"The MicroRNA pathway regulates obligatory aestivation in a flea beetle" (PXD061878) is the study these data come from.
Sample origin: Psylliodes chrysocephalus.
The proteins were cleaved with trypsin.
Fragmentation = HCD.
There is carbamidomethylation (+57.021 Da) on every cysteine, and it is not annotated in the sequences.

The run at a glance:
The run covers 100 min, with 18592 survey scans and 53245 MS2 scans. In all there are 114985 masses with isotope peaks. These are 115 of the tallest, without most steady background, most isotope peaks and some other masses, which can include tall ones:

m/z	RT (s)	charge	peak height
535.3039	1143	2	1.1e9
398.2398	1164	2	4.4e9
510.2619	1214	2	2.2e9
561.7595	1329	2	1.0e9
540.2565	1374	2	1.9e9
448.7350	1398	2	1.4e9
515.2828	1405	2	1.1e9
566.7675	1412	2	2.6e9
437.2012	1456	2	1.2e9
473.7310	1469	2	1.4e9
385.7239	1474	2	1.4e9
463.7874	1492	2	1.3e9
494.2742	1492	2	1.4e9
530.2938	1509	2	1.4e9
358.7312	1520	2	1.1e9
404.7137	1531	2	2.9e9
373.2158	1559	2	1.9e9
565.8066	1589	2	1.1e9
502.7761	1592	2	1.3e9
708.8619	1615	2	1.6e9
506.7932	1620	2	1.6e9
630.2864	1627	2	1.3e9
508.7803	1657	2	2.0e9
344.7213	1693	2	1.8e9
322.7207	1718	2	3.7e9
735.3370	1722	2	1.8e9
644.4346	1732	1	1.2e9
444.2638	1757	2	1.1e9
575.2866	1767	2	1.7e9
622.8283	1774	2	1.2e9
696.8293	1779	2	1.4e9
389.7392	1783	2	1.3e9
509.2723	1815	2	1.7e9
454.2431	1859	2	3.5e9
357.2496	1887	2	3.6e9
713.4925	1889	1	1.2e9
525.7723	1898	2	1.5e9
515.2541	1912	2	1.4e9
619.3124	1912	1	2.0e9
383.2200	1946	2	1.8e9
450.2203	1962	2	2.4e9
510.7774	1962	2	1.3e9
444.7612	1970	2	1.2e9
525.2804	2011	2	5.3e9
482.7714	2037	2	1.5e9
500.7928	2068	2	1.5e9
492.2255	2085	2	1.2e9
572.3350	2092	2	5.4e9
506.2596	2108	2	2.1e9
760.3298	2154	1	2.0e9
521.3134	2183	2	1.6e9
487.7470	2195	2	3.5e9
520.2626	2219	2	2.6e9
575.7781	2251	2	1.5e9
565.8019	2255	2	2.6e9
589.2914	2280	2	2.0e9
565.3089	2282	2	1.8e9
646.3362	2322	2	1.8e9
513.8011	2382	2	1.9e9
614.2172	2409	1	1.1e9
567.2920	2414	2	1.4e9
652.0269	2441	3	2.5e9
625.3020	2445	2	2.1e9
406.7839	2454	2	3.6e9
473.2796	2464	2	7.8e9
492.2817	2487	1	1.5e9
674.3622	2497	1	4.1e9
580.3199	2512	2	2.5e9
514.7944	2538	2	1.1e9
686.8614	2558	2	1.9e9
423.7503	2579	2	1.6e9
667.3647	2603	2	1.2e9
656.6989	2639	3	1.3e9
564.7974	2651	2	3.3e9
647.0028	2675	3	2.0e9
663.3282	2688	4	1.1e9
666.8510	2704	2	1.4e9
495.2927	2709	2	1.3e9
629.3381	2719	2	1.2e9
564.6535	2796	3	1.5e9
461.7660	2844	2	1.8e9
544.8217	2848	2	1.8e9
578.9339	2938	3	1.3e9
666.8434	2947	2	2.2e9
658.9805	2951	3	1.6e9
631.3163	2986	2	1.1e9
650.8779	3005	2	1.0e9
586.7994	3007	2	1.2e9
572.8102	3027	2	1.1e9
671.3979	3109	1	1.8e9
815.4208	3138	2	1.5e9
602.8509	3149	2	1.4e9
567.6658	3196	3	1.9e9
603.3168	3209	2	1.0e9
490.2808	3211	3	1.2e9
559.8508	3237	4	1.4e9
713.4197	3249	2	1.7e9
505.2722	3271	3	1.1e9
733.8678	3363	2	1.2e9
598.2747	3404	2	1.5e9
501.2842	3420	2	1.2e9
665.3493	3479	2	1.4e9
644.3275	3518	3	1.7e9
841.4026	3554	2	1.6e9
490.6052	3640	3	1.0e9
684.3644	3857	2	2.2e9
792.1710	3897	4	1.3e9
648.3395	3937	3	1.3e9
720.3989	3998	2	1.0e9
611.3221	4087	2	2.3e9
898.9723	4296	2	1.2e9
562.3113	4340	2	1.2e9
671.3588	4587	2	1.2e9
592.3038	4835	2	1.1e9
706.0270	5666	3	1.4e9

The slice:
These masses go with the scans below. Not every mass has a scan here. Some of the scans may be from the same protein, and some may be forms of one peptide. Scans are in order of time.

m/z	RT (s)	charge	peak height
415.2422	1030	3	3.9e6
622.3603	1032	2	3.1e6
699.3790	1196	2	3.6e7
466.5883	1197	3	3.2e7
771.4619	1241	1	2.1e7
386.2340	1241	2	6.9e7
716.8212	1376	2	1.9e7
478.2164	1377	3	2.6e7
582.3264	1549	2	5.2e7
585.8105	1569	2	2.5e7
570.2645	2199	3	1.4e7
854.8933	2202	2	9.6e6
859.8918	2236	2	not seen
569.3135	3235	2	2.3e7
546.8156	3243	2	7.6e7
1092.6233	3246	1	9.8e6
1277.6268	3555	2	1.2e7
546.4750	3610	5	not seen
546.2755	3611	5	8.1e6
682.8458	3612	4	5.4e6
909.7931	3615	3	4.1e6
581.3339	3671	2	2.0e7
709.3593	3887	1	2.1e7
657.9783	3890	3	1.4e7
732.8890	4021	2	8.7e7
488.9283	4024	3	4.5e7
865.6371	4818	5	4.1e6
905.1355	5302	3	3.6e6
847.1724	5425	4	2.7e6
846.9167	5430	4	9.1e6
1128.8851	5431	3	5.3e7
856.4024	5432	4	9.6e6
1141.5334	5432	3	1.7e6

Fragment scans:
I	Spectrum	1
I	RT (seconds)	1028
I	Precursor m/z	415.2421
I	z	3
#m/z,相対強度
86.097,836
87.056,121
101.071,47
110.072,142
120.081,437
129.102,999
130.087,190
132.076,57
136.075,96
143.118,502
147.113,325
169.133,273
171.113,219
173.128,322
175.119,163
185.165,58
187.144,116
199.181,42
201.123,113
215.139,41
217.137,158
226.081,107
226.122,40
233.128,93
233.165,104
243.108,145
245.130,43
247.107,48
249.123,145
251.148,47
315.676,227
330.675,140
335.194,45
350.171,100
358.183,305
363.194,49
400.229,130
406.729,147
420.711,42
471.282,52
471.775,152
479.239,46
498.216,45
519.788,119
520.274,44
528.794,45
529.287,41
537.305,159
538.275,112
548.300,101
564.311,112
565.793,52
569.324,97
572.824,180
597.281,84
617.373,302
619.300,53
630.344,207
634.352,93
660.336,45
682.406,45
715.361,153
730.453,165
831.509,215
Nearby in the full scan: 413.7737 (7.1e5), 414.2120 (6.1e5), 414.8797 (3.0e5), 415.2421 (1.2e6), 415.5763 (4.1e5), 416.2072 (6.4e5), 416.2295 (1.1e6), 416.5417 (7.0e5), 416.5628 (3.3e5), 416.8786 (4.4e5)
Peptide call: VANQTLSNLKR
Assignment confidence: 0.99
Also possible: none found
Fragment ions:
imm L/I	86.097
a2	143.118
y5	617.373
b2	171.113
y7	831.509
y10^2	572.824
y6	730.453
y1	175.119
y9^2	537.305
y8-NH3^2	471.775
imm N	87.056
y10-NH3^2	564.311
y8-H2O^2	471.282
imm Q	101.071
y9-NH3^2	528.794

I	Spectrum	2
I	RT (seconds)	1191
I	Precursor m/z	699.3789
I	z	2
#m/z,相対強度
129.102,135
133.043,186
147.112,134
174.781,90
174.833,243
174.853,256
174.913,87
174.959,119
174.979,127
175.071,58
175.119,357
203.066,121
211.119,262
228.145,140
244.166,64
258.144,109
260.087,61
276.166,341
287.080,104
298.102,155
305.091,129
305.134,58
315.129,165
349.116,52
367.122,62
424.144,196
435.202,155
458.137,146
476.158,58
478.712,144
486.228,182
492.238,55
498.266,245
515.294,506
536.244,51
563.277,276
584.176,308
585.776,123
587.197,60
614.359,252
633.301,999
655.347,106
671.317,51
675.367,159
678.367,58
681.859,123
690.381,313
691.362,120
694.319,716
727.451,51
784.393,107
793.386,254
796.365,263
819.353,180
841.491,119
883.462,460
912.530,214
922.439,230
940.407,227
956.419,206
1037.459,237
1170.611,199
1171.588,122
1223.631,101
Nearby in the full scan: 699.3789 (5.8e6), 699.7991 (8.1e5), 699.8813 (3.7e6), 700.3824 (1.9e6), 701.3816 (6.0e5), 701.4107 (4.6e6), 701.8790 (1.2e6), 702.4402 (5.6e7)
Peptide call: AREEANIVPVGSR
Assignment confidence: 0.99
Also possible: none found
Fragment ions:
y5	515.294
b8	883.462
y1	175.119
p-H2O^2	690.381
b2-NH3	211.119
y6	614.359
y5-NH3	498.266
y9	912.530
y11	1170.611
b4	486.228
int EAN	315.129
b2	228.145
y8	841.491
b7	784.393
y12-NH3^2	655.347
b12	1223.631
b6	671.317
y7	727.451

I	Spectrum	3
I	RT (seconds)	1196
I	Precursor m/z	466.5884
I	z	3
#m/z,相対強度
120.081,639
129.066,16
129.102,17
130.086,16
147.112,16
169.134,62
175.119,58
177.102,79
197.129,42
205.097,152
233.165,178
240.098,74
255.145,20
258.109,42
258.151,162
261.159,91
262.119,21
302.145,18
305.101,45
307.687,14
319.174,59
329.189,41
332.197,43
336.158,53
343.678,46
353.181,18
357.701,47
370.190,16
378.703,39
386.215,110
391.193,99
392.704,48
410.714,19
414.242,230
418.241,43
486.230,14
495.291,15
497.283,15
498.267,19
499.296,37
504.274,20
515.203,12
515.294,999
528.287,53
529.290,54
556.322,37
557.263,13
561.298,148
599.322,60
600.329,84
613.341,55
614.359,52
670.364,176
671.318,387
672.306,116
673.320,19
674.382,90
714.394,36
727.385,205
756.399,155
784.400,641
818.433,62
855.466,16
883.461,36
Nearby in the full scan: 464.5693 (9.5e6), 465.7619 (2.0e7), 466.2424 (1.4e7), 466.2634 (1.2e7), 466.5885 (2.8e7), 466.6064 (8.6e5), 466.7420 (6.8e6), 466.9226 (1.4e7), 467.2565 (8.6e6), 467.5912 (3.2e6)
The same neutral mass as scan 2, at another charge and at about the same time. Recurring here: scan 2's b4, b6, b7, b8, y1, y5 and y6.
Peptide call: AREEANIVPVGSR
Assignment confidence: 0.99
Also possible: none found
Fragment ions:
y5	515.294
b7	784.400
b6	671.318
y5^2	258.151
int VP-CO	169.134
y3	319.174
y1	175.119
b6^2	336.158
y6	614.359
b7^2	392.704
y4	418.241
int VP	197.129
a3	329.189
b8	883.461
y5-NH3	498.267
y3-NH3	302.145
a8	855.466
y5-H2O	497.283
b4	486.230
y6^2	307.687
b5	557.263
Apparently also in the isolation window: IFAAGAQPR, 2+, precursor 465.76. Ions: b2 261.159, b3 332.197, y5 528.287, y6 599.322, y7 670.364, b8 756.399

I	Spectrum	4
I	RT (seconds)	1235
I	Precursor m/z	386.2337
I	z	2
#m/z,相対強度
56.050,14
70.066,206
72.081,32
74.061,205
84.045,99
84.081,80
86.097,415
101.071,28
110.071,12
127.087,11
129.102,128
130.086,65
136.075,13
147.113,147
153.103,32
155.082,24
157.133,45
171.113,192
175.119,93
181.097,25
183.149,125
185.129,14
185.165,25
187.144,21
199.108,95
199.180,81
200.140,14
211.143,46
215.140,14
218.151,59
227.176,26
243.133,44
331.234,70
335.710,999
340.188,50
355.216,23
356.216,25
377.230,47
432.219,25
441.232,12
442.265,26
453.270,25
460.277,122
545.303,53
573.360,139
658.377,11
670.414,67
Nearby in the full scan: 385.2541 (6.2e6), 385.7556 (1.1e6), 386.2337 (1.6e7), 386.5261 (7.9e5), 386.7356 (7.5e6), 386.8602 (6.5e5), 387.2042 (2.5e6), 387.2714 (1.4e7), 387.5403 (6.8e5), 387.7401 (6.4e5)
Peptide call: TPIEIAK
Assignment confidence: 0.99
Also possible: none found
Fragment ions:
y6^2	335.710
imm L/I	86.097
imm P	70.066
a1	74.061
a2	171.113
y1	147.113
y5	573.360
y1-H2O	129.102
int PI-CO	183.149
y4	460.277
imm E-H2O	84.045
b2	199.108
imm K-NH3	84.081
y3	331.234
y6	670.414
y1-NH3	130.086
y2	218.151
int PIE	340.188
p-H2O^2	377.230
int PI	211.143
int IA-CO	157.133
int IE	243.133
y4-H2O	442.265
int PIEI	453.270
b2-H2O	181.097
int IEI	356.216
y2-H2O	200.140
int IA	185.129
int IE-CO	215.140
b4	441.232

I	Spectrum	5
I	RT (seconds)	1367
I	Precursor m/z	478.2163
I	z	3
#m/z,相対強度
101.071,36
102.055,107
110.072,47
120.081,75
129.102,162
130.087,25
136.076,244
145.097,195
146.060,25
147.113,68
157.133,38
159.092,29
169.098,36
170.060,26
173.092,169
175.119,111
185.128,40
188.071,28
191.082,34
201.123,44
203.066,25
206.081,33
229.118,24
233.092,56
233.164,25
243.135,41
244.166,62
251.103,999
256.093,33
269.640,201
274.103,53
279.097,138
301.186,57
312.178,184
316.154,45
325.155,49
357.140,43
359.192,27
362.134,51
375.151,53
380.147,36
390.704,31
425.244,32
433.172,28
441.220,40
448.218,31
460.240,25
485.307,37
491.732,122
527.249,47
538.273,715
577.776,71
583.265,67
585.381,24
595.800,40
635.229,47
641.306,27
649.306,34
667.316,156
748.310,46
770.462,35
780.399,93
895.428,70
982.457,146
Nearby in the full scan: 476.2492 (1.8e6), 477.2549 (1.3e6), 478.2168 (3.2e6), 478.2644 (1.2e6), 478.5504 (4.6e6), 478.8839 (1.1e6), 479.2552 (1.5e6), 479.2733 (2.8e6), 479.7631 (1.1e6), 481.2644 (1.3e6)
Peptide call: DYTASDLEPEHR
Assignment confidence: 0.99
Also possible: none found
Fragment ions:
a2	251.103
y4	538.273
imm Y	136.076
y4^2	269.640
int TA-CO	145.097
y2	312.178
int TA	173.092
y5	667.316
y8	982.457
b2	279.097
y8^2	491.732
y1	175.119
imm E	102.055
y6	780.399
y10^2	577.776
y7	895.428
int TASD	375.151
int ASD	274.103
b3-H2O	362.134
y5-H2O^2	325.155
imm H	110.072
b6-H2O	635.229
y9^2	527.249
b7-H2O	748.310
int DL-CO	201.123
int LE	243.135
y3	441.220
b3	380.147
y5-H2O	649.306
int ASD-H2O	256.093
y7^2	448.218
y6^2	390.704
b4-H2O	433.172
int SD	203.066
int DL	229.118

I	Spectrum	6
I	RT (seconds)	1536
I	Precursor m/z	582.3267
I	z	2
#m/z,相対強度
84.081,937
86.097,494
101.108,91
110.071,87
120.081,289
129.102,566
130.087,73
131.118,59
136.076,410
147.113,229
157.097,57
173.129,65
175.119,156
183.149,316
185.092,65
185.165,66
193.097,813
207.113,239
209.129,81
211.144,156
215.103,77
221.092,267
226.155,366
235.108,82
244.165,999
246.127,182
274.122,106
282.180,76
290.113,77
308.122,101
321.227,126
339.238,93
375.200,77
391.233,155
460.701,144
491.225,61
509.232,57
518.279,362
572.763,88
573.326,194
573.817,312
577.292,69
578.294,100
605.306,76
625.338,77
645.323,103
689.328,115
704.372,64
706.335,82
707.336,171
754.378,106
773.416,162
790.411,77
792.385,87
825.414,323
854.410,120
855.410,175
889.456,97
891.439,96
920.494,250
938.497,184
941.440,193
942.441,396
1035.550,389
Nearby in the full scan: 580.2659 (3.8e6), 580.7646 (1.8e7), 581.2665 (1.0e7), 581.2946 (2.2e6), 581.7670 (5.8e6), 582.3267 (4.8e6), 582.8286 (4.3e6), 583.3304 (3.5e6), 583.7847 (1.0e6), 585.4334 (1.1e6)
Peptide call: KPIAEAYFPK
Assignment confidence: 0.99
Also possible: none found
Fragment ions:
y2	244.165
imm K-NH3	84.081
y1-H2O	129.102
imm L/I	86.097
imm Y	136.076
y9	1035.550
b2	226.155
y9^2	518.279
y7	825.414
int PI-CO	183.149
p-NH3^2	573.817
imm F	120.081
b8	920.494
int AY-CO	207.113
y1	147.113
p-H2O^2	573.326
y8	938.497
b7	773.416
int PI	211.144
y3	391.233
b3-H2O	321.227
y6	754.378
int PIAEAY	645.323
b3	339.238
a1	101.108
int AY	235.108
b2-NH3	209.129
y5	625.338
int PIA	282.180
y1-NH3	130.087

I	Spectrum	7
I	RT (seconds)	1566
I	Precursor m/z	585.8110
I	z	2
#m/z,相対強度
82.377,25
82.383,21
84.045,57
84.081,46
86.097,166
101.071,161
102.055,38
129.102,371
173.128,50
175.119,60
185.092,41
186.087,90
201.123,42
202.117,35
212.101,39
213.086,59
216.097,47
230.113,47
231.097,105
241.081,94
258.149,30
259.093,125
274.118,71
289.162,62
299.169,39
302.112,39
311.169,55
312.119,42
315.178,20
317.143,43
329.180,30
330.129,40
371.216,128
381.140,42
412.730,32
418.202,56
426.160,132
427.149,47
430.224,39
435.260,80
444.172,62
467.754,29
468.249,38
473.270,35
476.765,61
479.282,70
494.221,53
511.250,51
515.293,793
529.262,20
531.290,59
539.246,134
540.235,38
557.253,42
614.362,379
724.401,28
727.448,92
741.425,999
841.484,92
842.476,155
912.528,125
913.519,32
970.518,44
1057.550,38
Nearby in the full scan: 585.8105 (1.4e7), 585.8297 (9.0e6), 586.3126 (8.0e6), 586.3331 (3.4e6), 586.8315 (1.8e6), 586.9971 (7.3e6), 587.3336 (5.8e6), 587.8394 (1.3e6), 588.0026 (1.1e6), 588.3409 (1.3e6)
Compared with scan 2, this peptide measures about 227.14 Da lighter. Recurring here: scan 2's y1, y5, y6, y7, y8 and y9. Shifted by that mass: scan 2's b4 to 259.093 (b2 here), b6 to 444.172 (b4 here), b7 to 557.253 (b5 here).
Peptide call: EEANIVPVGSR
Assignment confidence: 0.99
Also possible: none found
Fragment ions:
y5	515.293
y6	614.362
imm L/I	86.097
b5-H2O	539.246
b4-H2O	426.160
y9	912.528
b2	259.093
a2	231.097
b2-H2O	241.081
y7	727.448
y8	841.484
int AN	186.087
b4	444.172
y1	175.119
imm E-H2O	84.045
b4-NH3	427.149
b3-H2O	312.119
b5	557.253
b3	330.129
y6-NH3^2	299.169
a1	102.055
b5-NH3	540.235
y8-NH3^2	412.730
y5^2	258.149
a5	529.262
Apparently also in the isolation window: LSQTPLIENR, 2+, precursor 585.83. Ions: b2 201.123, y2 289.162, b3 329.180, y3 418.202, y4 531.290, y6 741.425, y7 842.476

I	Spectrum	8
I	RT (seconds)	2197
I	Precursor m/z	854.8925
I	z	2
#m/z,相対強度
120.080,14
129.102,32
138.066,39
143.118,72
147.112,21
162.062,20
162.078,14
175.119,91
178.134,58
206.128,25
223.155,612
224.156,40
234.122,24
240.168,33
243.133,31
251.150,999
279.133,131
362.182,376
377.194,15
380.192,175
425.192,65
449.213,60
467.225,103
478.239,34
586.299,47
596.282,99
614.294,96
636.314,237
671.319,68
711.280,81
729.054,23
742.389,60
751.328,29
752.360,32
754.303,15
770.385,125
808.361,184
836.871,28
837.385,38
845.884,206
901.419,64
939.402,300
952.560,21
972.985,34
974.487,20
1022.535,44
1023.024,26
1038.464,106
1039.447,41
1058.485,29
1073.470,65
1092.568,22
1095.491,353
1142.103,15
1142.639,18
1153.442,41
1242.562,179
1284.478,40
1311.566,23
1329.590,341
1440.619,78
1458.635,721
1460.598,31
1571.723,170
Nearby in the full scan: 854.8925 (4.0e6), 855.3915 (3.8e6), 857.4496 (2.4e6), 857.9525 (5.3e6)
Peptide call: HLESFGVMGDSATAMR
Assignment confidence: 0.99
Also possible: none found
Fragment ions:
b2	251.150
y14	1458.635
a2	223.155
b3-H2O	362.182
y11	1095.491
y13	1329.590
y9	939.402
y6	636.314
p-H2O^2	845.884
y8	808.361
y12	1242.562
b3	380.192
y15	1571.723
b7	770.385
y10	1038.464
b4	467.225
b5-H2O	596.282
b5	614.294
y1	175.119
y14-H2O	1440.619
b6	671.319
b10	1073.470
b8	901.419
b4-H2O	449.213
a7	742.389
a5	586.299
a2 isotope	224.156
y4	478.239
int LE	243.133
y3	377.194
imm F	120.080

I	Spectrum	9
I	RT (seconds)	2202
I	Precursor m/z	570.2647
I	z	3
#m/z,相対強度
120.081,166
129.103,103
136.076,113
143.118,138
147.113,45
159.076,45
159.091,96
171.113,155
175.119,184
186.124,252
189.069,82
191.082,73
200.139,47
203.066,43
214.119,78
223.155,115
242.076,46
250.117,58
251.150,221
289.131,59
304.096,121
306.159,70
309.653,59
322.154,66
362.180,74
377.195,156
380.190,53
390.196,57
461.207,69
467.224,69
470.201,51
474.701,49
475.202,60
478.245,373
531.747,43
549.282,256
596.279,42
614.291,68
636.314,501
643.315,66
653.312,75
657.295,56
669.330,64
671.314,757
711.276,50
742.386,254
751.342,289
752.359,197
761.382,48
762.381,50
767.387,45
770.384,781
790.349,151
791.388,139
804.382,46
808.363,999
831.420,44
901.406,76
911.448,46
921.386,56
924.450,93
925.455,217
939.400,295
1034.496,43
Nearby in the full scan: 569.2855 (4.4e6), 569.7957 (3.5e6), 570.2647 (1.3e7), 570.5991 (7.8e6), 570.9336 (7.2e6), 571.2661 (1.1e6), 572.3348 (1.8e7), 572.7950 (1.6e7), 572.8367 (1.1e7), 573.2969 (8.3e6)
Same neutral mass as scan 8, at another charge and at about the same time. Recurring here: scan 8's b6, b7, y1, y3, y4, y6, y8 and y9.
Peptide call: HLESFGVMGDSATAMR
Assignment confidence: 0.99
Also possible: none found
Fragment ions:
y8	808.363
b7	770.384
b6	671.314
y6	636.314
y4	478.245
y9	939.400
y7	751.342
y5	549.282
a7	742.386
b2	251.150
y1	175.119
imm F	120.081
y3	377.195
y8-H2O	790.349
int MGD	304.096
a2	223.155
int MG	189.069
b3-H2O	362.180
y2	306.159
b4	467.224
b5	614.291
a6	643.315
y2-NH3	289.131
y6-H2O^2	309.653
y9-H2O	921.386
b3	380.190
y9^2	470.201
int SA	159.076
int DS	203.066
b5-H2O	596.279

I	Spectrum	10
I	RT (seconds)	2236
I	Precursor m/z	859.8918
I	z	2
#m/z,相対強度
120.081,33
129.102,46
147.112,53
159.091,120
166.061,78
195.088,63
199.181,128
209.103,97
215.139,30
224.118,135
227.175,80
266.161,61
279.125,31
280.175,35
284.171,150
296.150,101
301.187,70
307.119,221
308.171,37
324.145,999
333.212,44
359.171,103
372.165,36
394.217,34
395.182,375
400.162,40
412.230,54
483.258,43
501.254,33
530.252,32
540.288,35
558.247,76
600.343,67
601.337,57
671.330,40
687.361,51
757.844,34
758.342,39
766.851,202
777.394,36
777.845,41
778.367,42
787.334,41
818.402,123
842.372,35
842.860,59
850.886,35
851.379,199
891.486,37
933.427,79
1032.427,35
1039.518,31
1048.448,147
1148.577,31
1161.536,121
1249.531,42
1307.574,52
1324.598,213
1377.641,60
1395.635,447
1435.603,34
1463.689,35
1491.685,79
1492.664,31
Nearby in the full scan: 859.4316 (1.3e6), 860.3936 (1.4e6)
Peptide call: WHAYIDDMFQQHK
Assignment confidence: 0.99
Also possible: none found
Fragment ions:
b2	324.145
y11	1395.635
b3	395.182
y10	1324.598
y12^2	766.851
p-NH3^2	851.379
y2	284.171
y8	1048.448
y6	818.402
y9	1161.536
imm W	159.091
a2	296.150
int HA	209.103
y7	933.427
b4	558.247
y2-H2O	266.161
y11-H2O	1377.641
y3	412.230
y1	147.112
y5	687.361
y1-H2O	129.102
b5	671.330
y12-NH3^2	758.342
int HAY	372.165
p-H2O^2	850.886
b8	1032.427
y4	540.288
y12-H2O^2	757.844
b11	1435.603
y3-H2O	394.217
imm F	120.081
a4	530.252

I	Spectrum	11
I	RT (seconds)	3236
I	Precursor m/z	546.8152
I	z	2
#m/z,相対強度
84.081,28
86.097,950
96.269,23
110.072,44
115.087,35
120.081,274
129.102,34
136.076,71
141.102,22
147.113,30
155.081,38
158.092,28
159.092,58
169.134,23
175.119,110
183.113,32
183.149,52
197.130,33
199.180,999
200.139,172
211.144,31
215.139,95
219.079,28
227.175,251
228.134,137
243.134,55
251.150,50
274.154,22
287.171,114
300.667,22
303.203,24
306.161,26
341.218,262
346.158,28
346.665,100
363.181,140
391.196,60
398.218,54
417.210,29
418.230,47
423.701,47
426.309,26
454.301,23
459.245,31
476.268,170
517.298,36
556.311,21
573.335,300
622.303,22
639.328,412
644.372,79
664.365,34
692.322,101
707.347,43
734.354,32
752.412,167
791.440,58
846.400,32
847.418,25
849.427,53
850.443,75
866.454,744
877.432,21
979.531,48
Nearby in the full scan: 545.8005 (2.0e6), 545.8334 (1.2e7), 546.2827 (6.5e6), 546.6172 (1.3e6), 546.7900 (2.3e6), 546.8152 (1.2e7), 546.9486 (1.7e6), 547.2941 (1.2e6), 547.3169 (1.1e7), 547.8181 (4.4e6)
Peptide call: LINIYLGMR
Assignment confidence: 0.99
Also possible: none found
Fragment ions:
a2	199.180
imm L/I	86.097
y7	866.454
y5	639.328
b3	341.218
b2	227.175
int IN-CO	200.139
y4	476.268
y6	752.412
y3	363.181
int IN	228.134
y1	175.119
imm Y	136.076
int NIY	391.196
y7-NH3	849.427
y8	979.531
y1-NH3	158.092
a4	426.309
y2	306.161
b4	454.301
y5-NH3	622.303

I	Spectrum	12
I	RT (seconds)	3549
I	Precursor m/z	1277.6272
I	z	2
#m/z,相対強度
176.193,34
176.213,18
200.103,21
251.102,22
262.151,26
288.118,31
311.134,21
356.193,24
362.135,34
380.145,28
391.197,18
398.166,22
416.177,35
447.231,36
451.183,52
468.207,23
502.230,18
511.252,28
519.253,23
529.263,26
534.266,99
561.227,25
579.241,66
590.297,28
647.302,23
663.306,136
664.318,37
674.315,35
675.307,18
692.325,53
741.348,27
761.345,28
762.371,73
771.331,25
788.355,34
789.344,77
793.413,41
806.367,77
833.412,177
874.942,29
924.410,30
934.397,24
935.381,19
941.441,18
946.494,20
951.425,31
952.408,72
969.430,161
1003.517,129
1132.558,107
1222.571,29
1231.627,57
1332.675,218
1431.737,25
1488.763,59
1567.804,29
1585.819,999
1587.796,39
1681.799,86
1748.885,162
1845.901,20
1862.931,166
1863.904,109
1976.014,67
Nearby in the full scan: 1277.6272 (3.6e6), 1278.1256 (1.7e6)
Peptide call: YSEAQLNYPGVTVEGIAVESGQSR
Assignment confidence: 0.99
Also possible: none found
Fragment ions:
y16	1585.819
y13	1332.675
y8	833.412
y18	1862.931
y17	1748.885
b8	969.430
y6	663.306
y10	1003.517
y11	1132.558
y5	534.266
b7	806.367
b7-NH3	789.344
y7	762.371
b8-NH3	952.408
y19	1976.014
b5	579.241
y15	1488.763
y12	1231.627
b6	692.325
b4	451.183
y16^2	793.413
y4	447.231
b6-H2O	674.315
int SEAQ	416.177
b3-H2O	362.135
b7-H2O	788.355
b8-H2O	951.425
int SEA	288.118
y16-H2O	1567.804
b11	1222.571
y17^2	874.942
b3	380.145
y2	262.151
b5-H2O	561.227
y14	1431.737
int QLN	356.193
int QLNY	519.253
b2	251.102
int AQ	200.103
y18-NH3	1845.901
y9	946.494
int LNY	391.197
a8	941.441

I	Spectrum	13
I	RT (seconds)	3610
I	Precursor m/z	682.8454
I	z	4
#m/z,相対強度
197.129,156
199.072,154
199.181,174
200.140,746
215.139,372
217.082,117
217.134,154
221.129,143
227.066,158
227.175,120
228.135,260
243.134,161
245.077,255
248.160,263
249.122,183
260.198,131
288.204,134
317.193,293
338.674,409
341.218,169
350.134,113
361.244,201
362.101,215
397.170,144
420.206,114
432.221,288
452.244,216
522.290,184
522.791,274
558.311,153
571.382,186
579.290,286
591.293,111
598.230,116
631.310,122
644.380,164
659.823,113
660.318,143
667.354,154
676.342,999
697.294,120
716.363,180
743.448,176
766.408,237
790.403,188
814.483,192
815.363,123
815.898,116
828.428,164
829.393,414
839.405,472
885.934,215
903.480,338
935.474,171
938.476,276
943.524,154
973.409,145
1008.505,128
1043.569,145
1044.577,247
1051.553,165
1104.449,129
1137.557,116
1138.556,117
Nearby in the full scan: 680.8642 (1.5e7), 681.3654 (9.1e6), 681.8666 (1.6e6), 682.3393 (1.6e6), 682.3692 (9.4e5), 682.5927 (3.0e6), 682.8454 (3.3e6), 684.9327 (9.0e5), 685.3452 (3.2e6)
Peptide call: EDLGINLHHWHWHLVYPFDAAR with an M+2 precursor
Assignment confidence: 0.85
Also possible: none found
Fragment ions:
y6	676.342
y7	839.405
b13-H2O^2	829.393
y6^2	338.674
y3	317.193
y4	432.221
y5	579.290
y8	938.476
b2	245.077
b14-H2O^2	885.934
y19^3	790.403
b15-H2O^2	935.474
int INL	341.218
y9	1051.553
b2-H2O	227.066
b4-H2O	397.170
a2	217.082
y7^2	420.206

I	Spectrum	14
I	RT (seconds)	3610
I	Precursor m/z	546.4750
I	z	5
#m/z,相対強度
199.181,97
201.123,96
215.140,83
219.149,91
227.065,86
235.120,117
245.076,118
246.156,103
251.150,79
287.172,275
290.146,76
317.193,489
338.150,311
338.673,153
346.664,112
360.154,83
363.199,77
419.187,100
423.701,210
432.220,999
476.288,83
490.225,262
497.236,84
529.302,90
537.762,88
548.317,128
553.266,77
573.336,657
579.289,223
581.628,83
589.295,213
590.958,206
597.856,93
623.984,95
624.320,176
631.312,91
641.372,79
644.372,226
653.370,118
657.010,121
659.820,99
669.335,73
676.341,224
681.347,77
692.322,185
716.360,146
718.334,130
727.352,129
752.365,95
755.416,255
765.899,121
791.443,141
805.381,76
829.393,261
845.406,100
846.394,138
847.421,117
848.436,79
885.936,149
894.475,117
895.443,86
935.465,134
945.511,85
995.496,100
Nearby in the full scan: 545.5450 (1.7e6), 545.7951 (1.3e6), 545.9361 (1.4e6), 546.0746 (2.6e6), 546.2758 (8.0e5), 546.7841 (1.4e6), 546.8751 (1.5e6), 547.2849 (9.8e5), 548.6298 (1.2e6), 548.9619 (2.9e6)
Peptide call: EDLGINLHHWHWHLVYPFDAAR with an M+2 precursor
Assignment confidence: 0.90
Also possible: none found
Fragment ions:
y4	432.220
y3	317.193
b13-H2O^2	829.393
y6	676.341
y5	579.289
y6^2	338.673
b14-H2O^2	885.936
b15-H2O^2	935.465
b2	245.076
y2	246.156
b2-H2O	227.065
int PFD	360.154
y5^2	290.146

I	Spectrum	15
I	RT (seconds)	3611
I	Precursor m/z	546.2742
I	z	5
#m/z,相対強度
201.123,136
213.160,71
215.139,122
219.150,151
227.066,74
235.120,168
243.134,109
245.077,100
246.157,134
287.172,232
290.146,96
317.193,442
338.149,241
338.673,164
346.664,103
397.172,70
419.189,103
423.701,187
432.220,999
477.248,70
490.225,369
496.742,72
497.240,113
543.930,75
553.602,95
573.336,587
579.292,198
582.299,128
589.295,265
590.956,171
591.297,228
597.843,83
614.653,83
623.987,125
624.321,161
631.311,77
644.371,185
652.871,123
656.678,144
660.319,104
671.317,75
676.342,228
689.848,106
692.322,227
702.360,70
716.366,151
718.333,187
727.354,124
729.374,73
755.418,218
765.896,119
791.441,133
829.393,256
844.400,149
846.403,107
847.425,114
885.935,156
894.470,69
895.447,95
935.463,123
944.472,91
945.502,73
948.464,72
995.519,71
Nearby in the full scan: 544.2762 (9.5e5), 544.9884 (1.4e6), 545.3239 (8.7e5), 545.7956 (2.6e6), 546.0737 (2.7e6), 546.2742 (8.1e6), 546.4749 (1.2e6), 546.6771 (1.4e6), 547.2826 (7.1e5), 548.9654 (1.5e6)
Peptide call: EDLGINLHHWHWHLVYPFDAAR with an M+1 precursor
Assignment confidence: 0.90
Also possible: none found
Fragment ions:
y4	432.220
y3	317.193
b13-H2O^2	829.393
y6	676.342
y5	579.292
y6^2	338.673
b14-H2O^2	885.935
y2	246.157
b15-H2O^2	935.463
b2	245.077
y5^2	290.146
b15^2	944.472
b2-H2O	227.066
b4-H2O	397.172

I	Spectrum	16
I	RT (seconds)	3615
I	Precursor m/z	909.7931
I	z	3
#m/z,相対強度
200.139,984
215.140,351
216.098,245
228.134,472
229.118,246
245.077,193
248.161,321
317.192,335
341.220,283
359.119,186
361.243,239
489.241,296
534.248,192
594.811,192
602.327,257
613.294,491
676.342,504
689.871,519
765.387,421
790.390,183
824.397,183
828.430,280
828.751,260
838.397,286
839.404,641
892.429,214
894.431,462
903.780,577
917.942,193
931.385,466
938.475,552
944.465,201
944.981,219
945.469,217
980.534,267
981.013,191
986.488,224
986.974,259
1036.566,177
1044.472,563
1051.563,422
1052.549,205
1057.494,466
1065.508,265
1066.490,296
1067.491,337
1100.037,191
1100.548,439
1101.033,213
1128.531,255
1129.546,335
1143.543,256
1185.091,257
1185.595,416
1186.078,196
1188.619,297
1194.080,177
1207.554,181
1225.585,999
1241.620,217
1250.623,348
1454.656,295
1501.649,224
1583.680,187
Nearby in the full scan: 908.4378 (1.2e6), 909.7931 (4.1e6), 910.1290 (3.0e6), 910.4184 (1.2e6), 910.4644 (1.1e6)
Peptide call: EDLGINLHHWHWHLVYPFDAAR with an M+1 precursor
Assignment confidence: 0.90
Also possible: none found
Fragment ions:
y7	839.404
p-NH3^3	903.780
y8	938.475
y6	676.342
y9	1051.563
y19^2 isotope	1185.595
y3	317.192
y10	1188.619
b13^2	838.397
int INL	341.220
b17-H2O^2	1065.508
y19^2	1185.091
y15^2	986.488
y20^2	1241.620
b15^2	944.465
y14^2	917.942
b2	245.077
y10^2	594.811
y17^2	1100.037

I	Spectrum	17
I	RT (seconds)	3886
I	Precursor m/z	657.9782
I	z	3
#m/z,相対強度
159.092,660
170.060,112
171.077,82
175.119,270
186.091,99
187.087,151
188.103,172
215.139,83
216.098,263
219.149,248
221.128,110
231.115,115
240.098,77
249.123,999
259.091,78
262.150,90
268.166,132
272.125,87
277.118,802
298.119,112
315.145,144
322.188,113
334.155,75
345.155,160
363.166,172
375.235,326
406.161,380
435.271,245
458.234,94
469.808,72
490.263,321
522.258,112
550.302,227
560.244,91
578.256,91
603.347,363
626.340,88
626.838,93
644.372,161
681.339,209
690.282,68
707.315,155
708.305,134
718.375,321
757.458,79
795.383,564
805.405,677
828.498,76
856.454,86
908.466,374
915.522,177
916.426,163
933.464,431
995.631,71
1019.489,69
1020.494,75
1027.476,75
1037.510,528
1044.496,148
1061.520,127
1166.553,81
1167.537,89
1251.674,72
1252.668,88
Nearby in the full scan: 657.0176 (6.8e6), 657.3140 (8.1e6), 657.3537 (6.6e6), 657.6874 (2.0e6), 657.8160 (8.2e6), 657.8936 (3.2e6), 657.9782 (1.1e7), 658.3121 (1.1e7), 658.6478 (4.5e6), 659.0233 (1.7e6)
Peptide call: NTFNTFWQQSDIDLSR
Assignment confidence: 0.99
Also possible: none found
Fragment ions:
int TF	249.123
y7	805.405
imm W	159.092
y8	933.464
y5	603.347
y3	375.235
y4	490.263
y6	718.375
y1	175.119
b2	216.098
b3	363.166
a2	188.103
b3-H2O	345.155
b6-H2O	707.315
y9-NH3	1044.496
int WQ	315.145
b6-NH3	708.305
y9	1061.520
int TF-H2O	231.115
y9-H2O^2	522.258
int TF-CO	221.128
y8-H2O^2	458.234
b5-H2O	560.244
b5	578.256
y2	262.150
int FW	334.155
Apparently also in the isolation window: FEELNMDLFR, 2+, precursor 657.31. Ions: b2 277.118, y2 322.188, b3 406.161, y3 435.271, y4 550.302, y5 681.339, y6 795.383, y7 908.466, y8 1037.510, y9 1166.553

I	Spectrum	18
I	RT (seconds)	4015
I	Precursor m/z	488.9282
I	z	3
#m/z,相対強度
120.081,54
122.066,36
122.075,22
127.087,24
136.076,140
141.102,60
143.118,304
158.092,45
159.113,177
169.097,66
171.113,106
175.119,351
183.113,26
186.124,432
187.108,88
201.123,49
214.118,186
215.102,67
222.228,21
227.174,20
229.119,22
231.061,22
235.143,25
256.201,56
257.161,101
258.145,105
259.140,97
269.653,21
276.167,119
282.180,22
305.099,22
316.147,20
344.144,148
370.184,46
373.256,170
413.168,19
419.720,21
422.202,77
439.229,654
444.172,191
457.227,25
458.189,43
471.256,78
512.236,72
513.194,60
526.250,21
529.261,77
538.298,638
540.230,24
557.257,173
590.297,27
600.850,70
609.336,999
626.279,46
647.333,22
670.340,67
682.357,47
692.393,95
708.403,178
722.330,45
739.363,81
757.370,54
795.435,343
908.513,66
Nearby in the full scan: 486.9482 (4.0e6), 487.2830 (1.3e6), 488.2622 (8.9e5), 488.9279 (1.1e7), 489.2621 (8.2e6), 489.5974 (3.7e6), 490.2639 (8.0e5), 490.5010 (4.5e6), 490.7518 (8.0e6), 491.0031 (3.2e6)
Peptide call: NVDDLLSVAVYTR
Assignment confidence: 0.99
Also possible: none found
Fragment ions:
y5	609.336
y3	439.229
y4	538.298
a2	186.124
y1	175.119
y7	795.435
int VA-CO	143.118
b4	444.172
b2	214.118
y6	708.403
int SV-CO	159.113
b5	557.257
int DDL	344.144
imm Y	136.076
y2	276.167
int VA	171.113
int SVA	258.145
y2-NH3	259.140
int SV	187.108
b7-H2O	739.363
a5	529.261
y3-NH3	422.202
b6	670.340
int VD	215.102
y8	908.513
int SV-H2O	169.097
b7	757.370
int LS	201.123
y1-NH3	158.092
int LS-H2O	183.113
int DDLL	457.227
b5-NH3	540.230
int DD	231.061
int DL	229.119
y4^2	269.653
int LL	227.174

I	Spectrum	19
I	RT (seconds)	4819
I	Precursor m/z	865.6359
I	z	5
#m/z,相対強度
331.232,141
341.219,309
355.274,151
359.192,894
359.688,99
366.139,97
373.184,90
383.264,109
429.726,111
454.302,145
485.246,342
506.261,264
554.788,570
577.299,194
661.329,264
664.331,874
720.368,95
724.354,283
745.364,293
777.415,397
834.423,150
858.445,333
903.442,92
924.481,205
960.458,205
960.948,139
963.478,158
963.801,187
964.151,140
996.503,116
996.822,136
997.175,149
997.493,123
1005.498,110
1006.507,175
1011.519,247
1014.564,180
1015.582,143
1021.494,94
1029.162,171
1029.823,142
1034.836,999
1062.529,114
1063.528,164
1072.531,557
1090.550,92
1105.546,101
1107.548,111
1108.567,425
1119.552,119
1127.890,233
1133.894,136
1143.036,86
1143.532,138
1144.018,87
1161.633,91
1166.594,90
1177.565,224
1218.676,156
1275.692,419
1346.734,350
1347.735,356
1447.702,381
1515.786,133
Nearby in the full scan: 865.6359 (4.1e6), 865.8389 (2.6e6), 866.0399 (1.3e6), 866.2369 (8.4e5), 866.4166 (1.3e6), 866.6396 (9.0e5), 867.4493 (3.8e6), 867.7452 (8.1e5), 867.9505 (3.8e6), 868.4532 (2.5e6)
Peptide call: DRVNPYLFNYCLSVALLHRPDTQDVDLPSFISAFPDK with an M+1 precursor
Assignment confidence: 0.80
Also possible: DRVNPYLFNYCLSVALLHRPDTQ(deam)DVDLPSFISAFPDK 0.05
A deamidated peptide is hard to tell from a heavier isotope of the unmodified one.
Fragment ions, assuming the first:
b26^3	1034.836
y3	359.192
y6	664.331
y10^2	554.788
b27^3	1072.531
y10	1108.567
y7	777.415
b4	485.246
b7	858.445
b6	745.364
y4	506.261
y9	1011.519
y8	924.481
y5	577.299
b8 isotope	1006.507
b16^2	963.478
b29^3	1133.894
b9	1119.552
b7^2	429.726
b8	1005.498
y10-H2O	1090.550
b6^2	373.184
b19^2	1166.594

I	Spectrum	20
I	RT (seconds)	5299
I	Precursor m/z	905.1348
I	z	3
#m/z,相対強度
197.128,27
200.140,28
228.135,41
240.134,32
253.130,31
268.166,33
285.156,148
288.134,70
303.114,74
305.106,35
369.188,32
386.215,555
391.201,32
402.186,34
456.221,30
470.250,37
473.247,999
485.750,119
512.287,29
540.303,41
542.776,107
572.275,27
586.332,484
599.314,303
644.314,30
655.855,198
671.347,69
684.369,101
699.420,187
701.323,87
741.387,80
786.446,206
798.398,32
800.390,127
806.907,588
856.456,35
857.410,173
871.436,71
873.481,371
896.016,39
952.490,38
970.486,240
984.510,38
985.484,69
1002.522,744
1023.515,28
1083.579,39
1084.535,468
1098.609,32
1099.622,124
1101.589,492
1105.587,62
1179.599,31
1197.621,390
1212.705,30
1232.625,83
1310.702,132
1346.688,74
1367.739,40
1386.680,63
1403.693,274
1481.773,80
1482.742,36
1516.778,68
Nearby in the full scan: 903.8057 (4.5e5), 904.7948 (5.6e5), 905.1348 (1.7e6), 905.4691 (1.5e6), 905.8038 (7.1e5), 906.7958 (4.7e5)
Peptide call: VPLTEMEGINILGNMVESSILSPNR
Assignment confidence: 0.80
Also possible: PVLTEMEGINILGNMVESSILSPNR 0.15
These differ by one swap of neighbours.
Fragment ions, assuming the first:
y4	473.247
y9	1002.522
y3	386.215
y10	1101.589
y5	586.332
b10	1084.535
b11	1197.621
y8	873.481
y13	1403.693
b9	970.486
y7	786.446
y6	699.420
b8	857.410
y5-NH3^2	285.156
b12	1310.702
b7	800.390
int PLTEME	701.323
y11	1232.625
b14	1481.773
int GNM	303.114
y12	1346.688
b6	671.347
y9-NH3	985.484
y14	1516.778
y13-NH3	1386.680
b5	540.303
int IN	228.135
b13	1367.739
y10-H2O	1083.579
b9-H2O	952.490
y9-H2O	984.510
y8-NH3	856.456
y3-NH3	369.188
b11-H2O	1179.599
y4-NH3	456.221
int IN-CO	200.140
int PLTEM	572.275
b2	197.128

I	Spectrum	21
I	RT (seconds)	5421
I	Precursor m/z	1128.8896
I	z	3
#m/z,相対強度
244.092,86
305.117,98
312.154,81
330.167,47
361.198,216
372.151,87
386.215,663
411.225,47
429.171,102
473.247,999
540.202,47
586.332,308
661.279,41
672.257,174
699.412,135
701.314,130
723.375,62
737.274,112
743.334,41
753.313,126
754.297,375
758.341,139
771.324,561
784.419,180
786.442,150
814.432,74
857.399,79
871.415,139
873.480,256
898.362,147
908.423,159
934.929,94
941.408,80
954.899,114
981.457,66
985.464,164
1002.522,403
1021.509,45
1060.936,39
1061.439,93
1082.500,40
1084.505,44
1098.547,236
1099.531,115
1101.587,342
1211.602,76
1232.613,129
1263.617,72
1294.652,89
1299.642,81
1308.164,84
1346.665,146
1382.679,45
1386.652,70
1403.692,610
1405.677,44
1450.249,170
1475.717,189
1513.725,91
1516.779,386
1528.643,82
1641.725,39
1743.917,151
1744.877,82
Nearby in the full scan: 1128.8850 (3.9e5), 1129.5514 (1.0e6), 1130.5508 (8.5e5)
Peptide call: NEQGQDVPLTEMEGINILGNMVESSILSPNR
Assignment confidence: 0.99
Also possible: none found
Fragment ions:
y4	473.247
y3	386.215
y13	1403.692
b7	771.324
y9	1002.522
y14	1516.779
b7-NH3	754.297
y10	1101.587
y5	586.332
y8	873.480
b6	672.257
y16	1743.917
y7	786.442
y12	1346.665
y6	699.412
int PLTEME	701.314
y11	1232.613
b7-H2O	753.313
b4	429.171
b3	372.151
b2	244.092
b14	1528.643
int DVP	312.154
y13-NH3	1386.652
b9	981.457
b5-NH3	540.202
a7	743.334
b10	1082.500
b15	1641.725

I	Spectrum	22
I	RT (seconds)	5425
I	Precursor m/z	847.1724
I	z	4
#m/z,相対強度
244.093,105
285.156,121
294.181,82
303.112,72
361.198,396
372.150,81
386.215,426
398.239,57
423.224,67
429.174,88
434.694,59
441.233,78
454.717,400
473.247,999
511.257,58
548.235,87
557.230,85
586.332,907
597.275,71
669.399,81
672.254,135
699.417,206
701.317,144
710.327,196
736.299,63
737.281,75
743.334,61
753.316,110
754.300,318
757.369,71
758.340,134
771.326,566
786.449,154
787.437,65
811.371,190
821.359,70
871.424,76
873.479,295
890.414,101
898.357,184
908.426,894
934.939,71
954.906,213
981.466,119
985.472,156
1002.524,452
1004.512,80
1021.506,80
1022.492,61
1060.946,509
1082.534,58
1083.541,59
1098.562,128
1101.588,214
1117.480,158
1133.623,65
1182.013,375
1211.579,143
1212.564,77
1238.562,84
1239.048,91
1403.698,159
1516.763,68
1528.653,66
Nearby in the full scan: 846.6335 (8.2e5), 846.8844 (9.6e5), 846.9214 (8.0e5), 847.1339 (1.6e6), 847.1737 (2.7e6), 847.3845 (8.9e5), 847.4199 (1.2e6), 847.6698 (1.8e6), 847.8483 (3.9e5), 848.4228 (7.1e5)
Peptide call: NEQGQDVPLTEMEGINILGNMVESSILSPNR with an M+1 precursor
Assignment confidence: 0.90
Also possible: none found
Fragment ions:
y4	473.247
y5	586.332
b7	771.326
y9	1002.524
y3	386.215
b7-NH3	754.300
y8	873.479
y10	1101.588
y6	699.417
y13	1403.698
y7	786.449
int PLTEME	701.317
b6	672.254
y5-NH3^2	285.156
b9	981.466
b7-H2O	753.316
b2	244.093
b4	429.174
b5	557.230
b3	372.150
int PLTE	441.233
int GNM	303.112
y14	1516.763
b14	1528.653
a7	743.334
int GINI	398.239

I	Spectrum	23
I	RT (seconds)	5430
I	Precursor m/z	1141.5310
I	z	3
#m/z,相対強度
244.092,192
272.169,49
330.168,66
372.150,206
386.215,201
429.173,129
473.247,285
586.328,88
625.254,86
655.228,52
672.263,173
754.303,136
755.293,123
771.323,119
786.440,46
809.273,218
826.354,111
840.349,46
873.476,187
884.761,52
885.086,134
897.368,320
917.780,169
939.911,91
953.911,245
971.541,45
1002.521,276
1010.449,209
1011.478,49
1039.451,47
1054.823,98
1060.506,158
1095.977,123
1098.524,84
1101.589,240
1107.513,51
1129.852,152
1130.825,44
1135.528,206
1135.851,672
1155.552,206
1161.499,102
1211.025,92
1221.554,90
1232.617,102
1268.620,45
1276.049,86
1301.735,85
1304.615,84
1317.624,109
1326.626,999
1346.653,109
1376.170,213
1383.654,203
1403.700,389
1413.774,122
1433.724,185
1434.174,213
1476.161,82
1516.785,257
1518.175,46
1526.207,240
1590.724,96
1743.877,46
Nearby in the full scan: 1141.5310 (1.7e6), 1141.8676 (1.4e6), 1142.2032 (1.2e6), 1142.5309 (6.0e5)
Compared with scan 21, the neutral mass is about 37.92 Da heavier. The peaks in common include that scan's y7, y8, y9, y10, y11, y12, y13 and y14.
Peptide call: NEQGQDVPLTEMEGINILGNMVESSILSPNR with a calcium ion in place of two protons (+37.947 Da) (unlocalised)
Assignment confidence: 0.90
Also possible: none found
Fragment ions:
y24^2	1326.626
p-NH3^3	1135.851
y13	1403.700
y4	473.247
y9	1002.521
y14	1516.785
y10	1101.589
y28^2	1526.207
y25^2	1376.170
p-H2O^3	1135.528
b3	372.150
y3	386.215
b2	244.092
y8	873.476
b6	672.263
y29^3	1060.506
b7-NH3	754.303
b4	429.173
b7	771.323
y24-H2O^2	1317.624
y12	1346.653
y11	1232.617
y22^2	1221.554
y5	586.328
b6-NH3	655.228
y16	1743.877
y7	786.440

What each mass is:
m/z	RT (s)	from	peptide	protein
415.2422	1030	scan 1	VANQTLSNLKR	Tyrosinase copper-binding domain-containing protein (A0A9P0CNQ5)
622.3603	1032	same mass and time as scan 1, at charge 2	VANQTLSNLKR	Tyrosinase copper-binding domain-containing protein (A0A9P0CNQ5)
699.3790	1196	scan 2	AREEANIVPVGSR	Tyrosinase copper-binding domain-containing protein (A0A9P0CNQ5)
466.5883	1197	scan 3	AREEANIVPVGSR	Tyrosinase copper-binding domain-containing protein (A0A9P0CNQ5)
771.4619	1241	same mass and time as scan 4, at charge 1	TPIEIAK	Tyrosinase copper-binding domain-containing protein (A0A9P0CNQ5)
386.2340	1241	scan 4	TPIEIAK	Tyrosinase copper-binding domain-containing protein (A0A9P0CNQ5)
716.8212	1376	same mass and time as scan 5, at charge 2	DYTASDLEPEHR	Tyrosinase copper-binding domain-containing protein (A0A9P0CNQ5)
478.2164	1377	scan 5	DYTASDLEPEHR	Tyrosinase copper-binding domain-containing protein (A0A9P0CNQ5)
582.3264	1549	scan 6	KPIAEAYFPK	Tyrosinase copper-binding domain-containing protein (A0A9P0CNQ5)
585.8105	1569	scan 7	EEANIVPVGSR	Tyrosinase copper-binding domain-containing protein (A0A9P0CNQ5)
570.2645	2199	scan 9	HLESFGVMGDSATAMR	Tyrosinase copper-binding domain-containing protein (A0A9P0CNQ5)
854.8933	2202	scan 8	HLESFGVMGDSATAMR	Tyrosinase copper-binding domain-containing protein (A0A9P0CNQ5)
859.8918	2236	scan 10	WHAYIDDMFQQHK	Tyrosinase copper-binding domain-containing protein (A0A9P0CNQ5)
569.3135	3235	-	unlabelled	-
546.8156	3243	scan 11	LINIYLGMR	Tyrosinase copper-binding domain-containing protein (A0A9P0CNQ5)
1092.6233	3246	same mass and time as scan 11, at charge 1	LINIYLGMR	Tyrosinase copper-binding domain-containing protein (A0A9P0CNQ5)
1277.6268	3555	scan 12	YSEAQLNYPGVTVEGIAVESGQSR	Tyrosinase copper-binding domain-containing protein (A0A9P0CNQ5)
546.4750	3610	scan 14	EDLGINLHHWHWHLVYPFDAAR with an M+2 precursor	Tyrosinase copper-binding domain-containing protein (A0A9P0CNQ5)
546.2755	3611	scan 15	EDLGINLHHWHWHLVYPFDAAR with an M+1 precursor	Tyrosinase copper-binding domain-containing protein (A0A9P0CNQ5)
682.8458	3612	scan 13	EDLGINLHHWHWHLVYPFDAAR with an M+2 precursor	Tyrosinase copper-binding domain-containing protein (A0A9P0CNQ5)
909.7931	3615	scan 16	EDLGINLHHWHWHLVYPFDAAR with an M+1 precursor	Tyrosinase copper-binding domain-containing protein (A0A9P0CNQ5)
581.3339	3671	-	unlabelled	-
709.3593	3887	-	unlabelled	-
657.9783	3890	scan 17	NTFNTFWQQSDIDLSR	Tyrosinase copper-binding domain-containing protein (A0A9P0CNQ5)
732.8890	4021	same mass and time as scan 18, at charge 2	NVDDLLSVAVYTR	Tyrosinase copper-binding domain-containing protein (A0A9P0CNQ5)
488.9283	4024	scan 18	NVDDLLSVAVYTR	Tyrosinase copper-binding domain-containing protein (A0A9P0CNQ5)
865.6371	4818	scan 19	DRVNPYLFNYCLSVALLHRPDTQDVDLPSFISAFPDK with an M+1 precursor (uncertain)	Tyrosinase copper-binding domain-containing protein (A0A9P0CNQ5)
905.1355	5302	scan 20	VPLTEMEGINILGNMVESSILSPNR (uncertain)	Tyrosinase copper-binding domain-containing protein (A0A9P0CNQ5), if the peptide is right
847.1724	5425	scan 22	NEQGQDVPLTEMEGINILGNMVESSILSPNR with an M+1 precursor	Tyrosinase copper-binding domain-containing protein (A0A9P0CNQ5)
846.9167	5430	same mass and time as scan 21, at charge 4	NEQGQDVPLTEMEGINILGNMVESSILSPNR	Tyrosinase copper-binding domain-containing protein (A0A9P0CNQ5)
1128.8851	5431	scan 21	NEQGQDVPLTEMEGINILGNMVESSILSPNR	Tyrosinase copper-binding domain-containing protein (A0A9P0CNQ5)
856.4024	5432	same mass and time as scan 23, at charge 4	NEQGQDVPLTEMEGINILGNMVESSILSPNR with a calcium ion in place of two protons (+37.947 Da) (unlocalised)	Tyrosinase copper-binding domain-containing protein (A0A9P0CNQ5)
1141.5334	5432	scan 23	NEQGQDVPLTEMEGINILGNMVESSILSPNR plus a calcium ion in place of two protons (+37.947 Da), site not determined	Tyrosinase copper-binding domain-containing protein (A0A9P0CNQ5)

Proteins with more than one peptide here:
- Scans 1, 2, 3, 4, 5, 6, 7, 8, 9, 10, 11, 12, 13, 14, 15, 16, 17, 18, 19, 21, 22 and 23: 15 peptides of Tyrosinase copper-binding domain-containing protein (PSYICH_LOCUS2862, A0A9P0CNQ5). These scans cover residues 96-154, 164-195, 201-222, 265-274, 288-298, 328-358, 382-397, 404-416 and 422-461 of its 685 residues. Scan 20 may belong here too.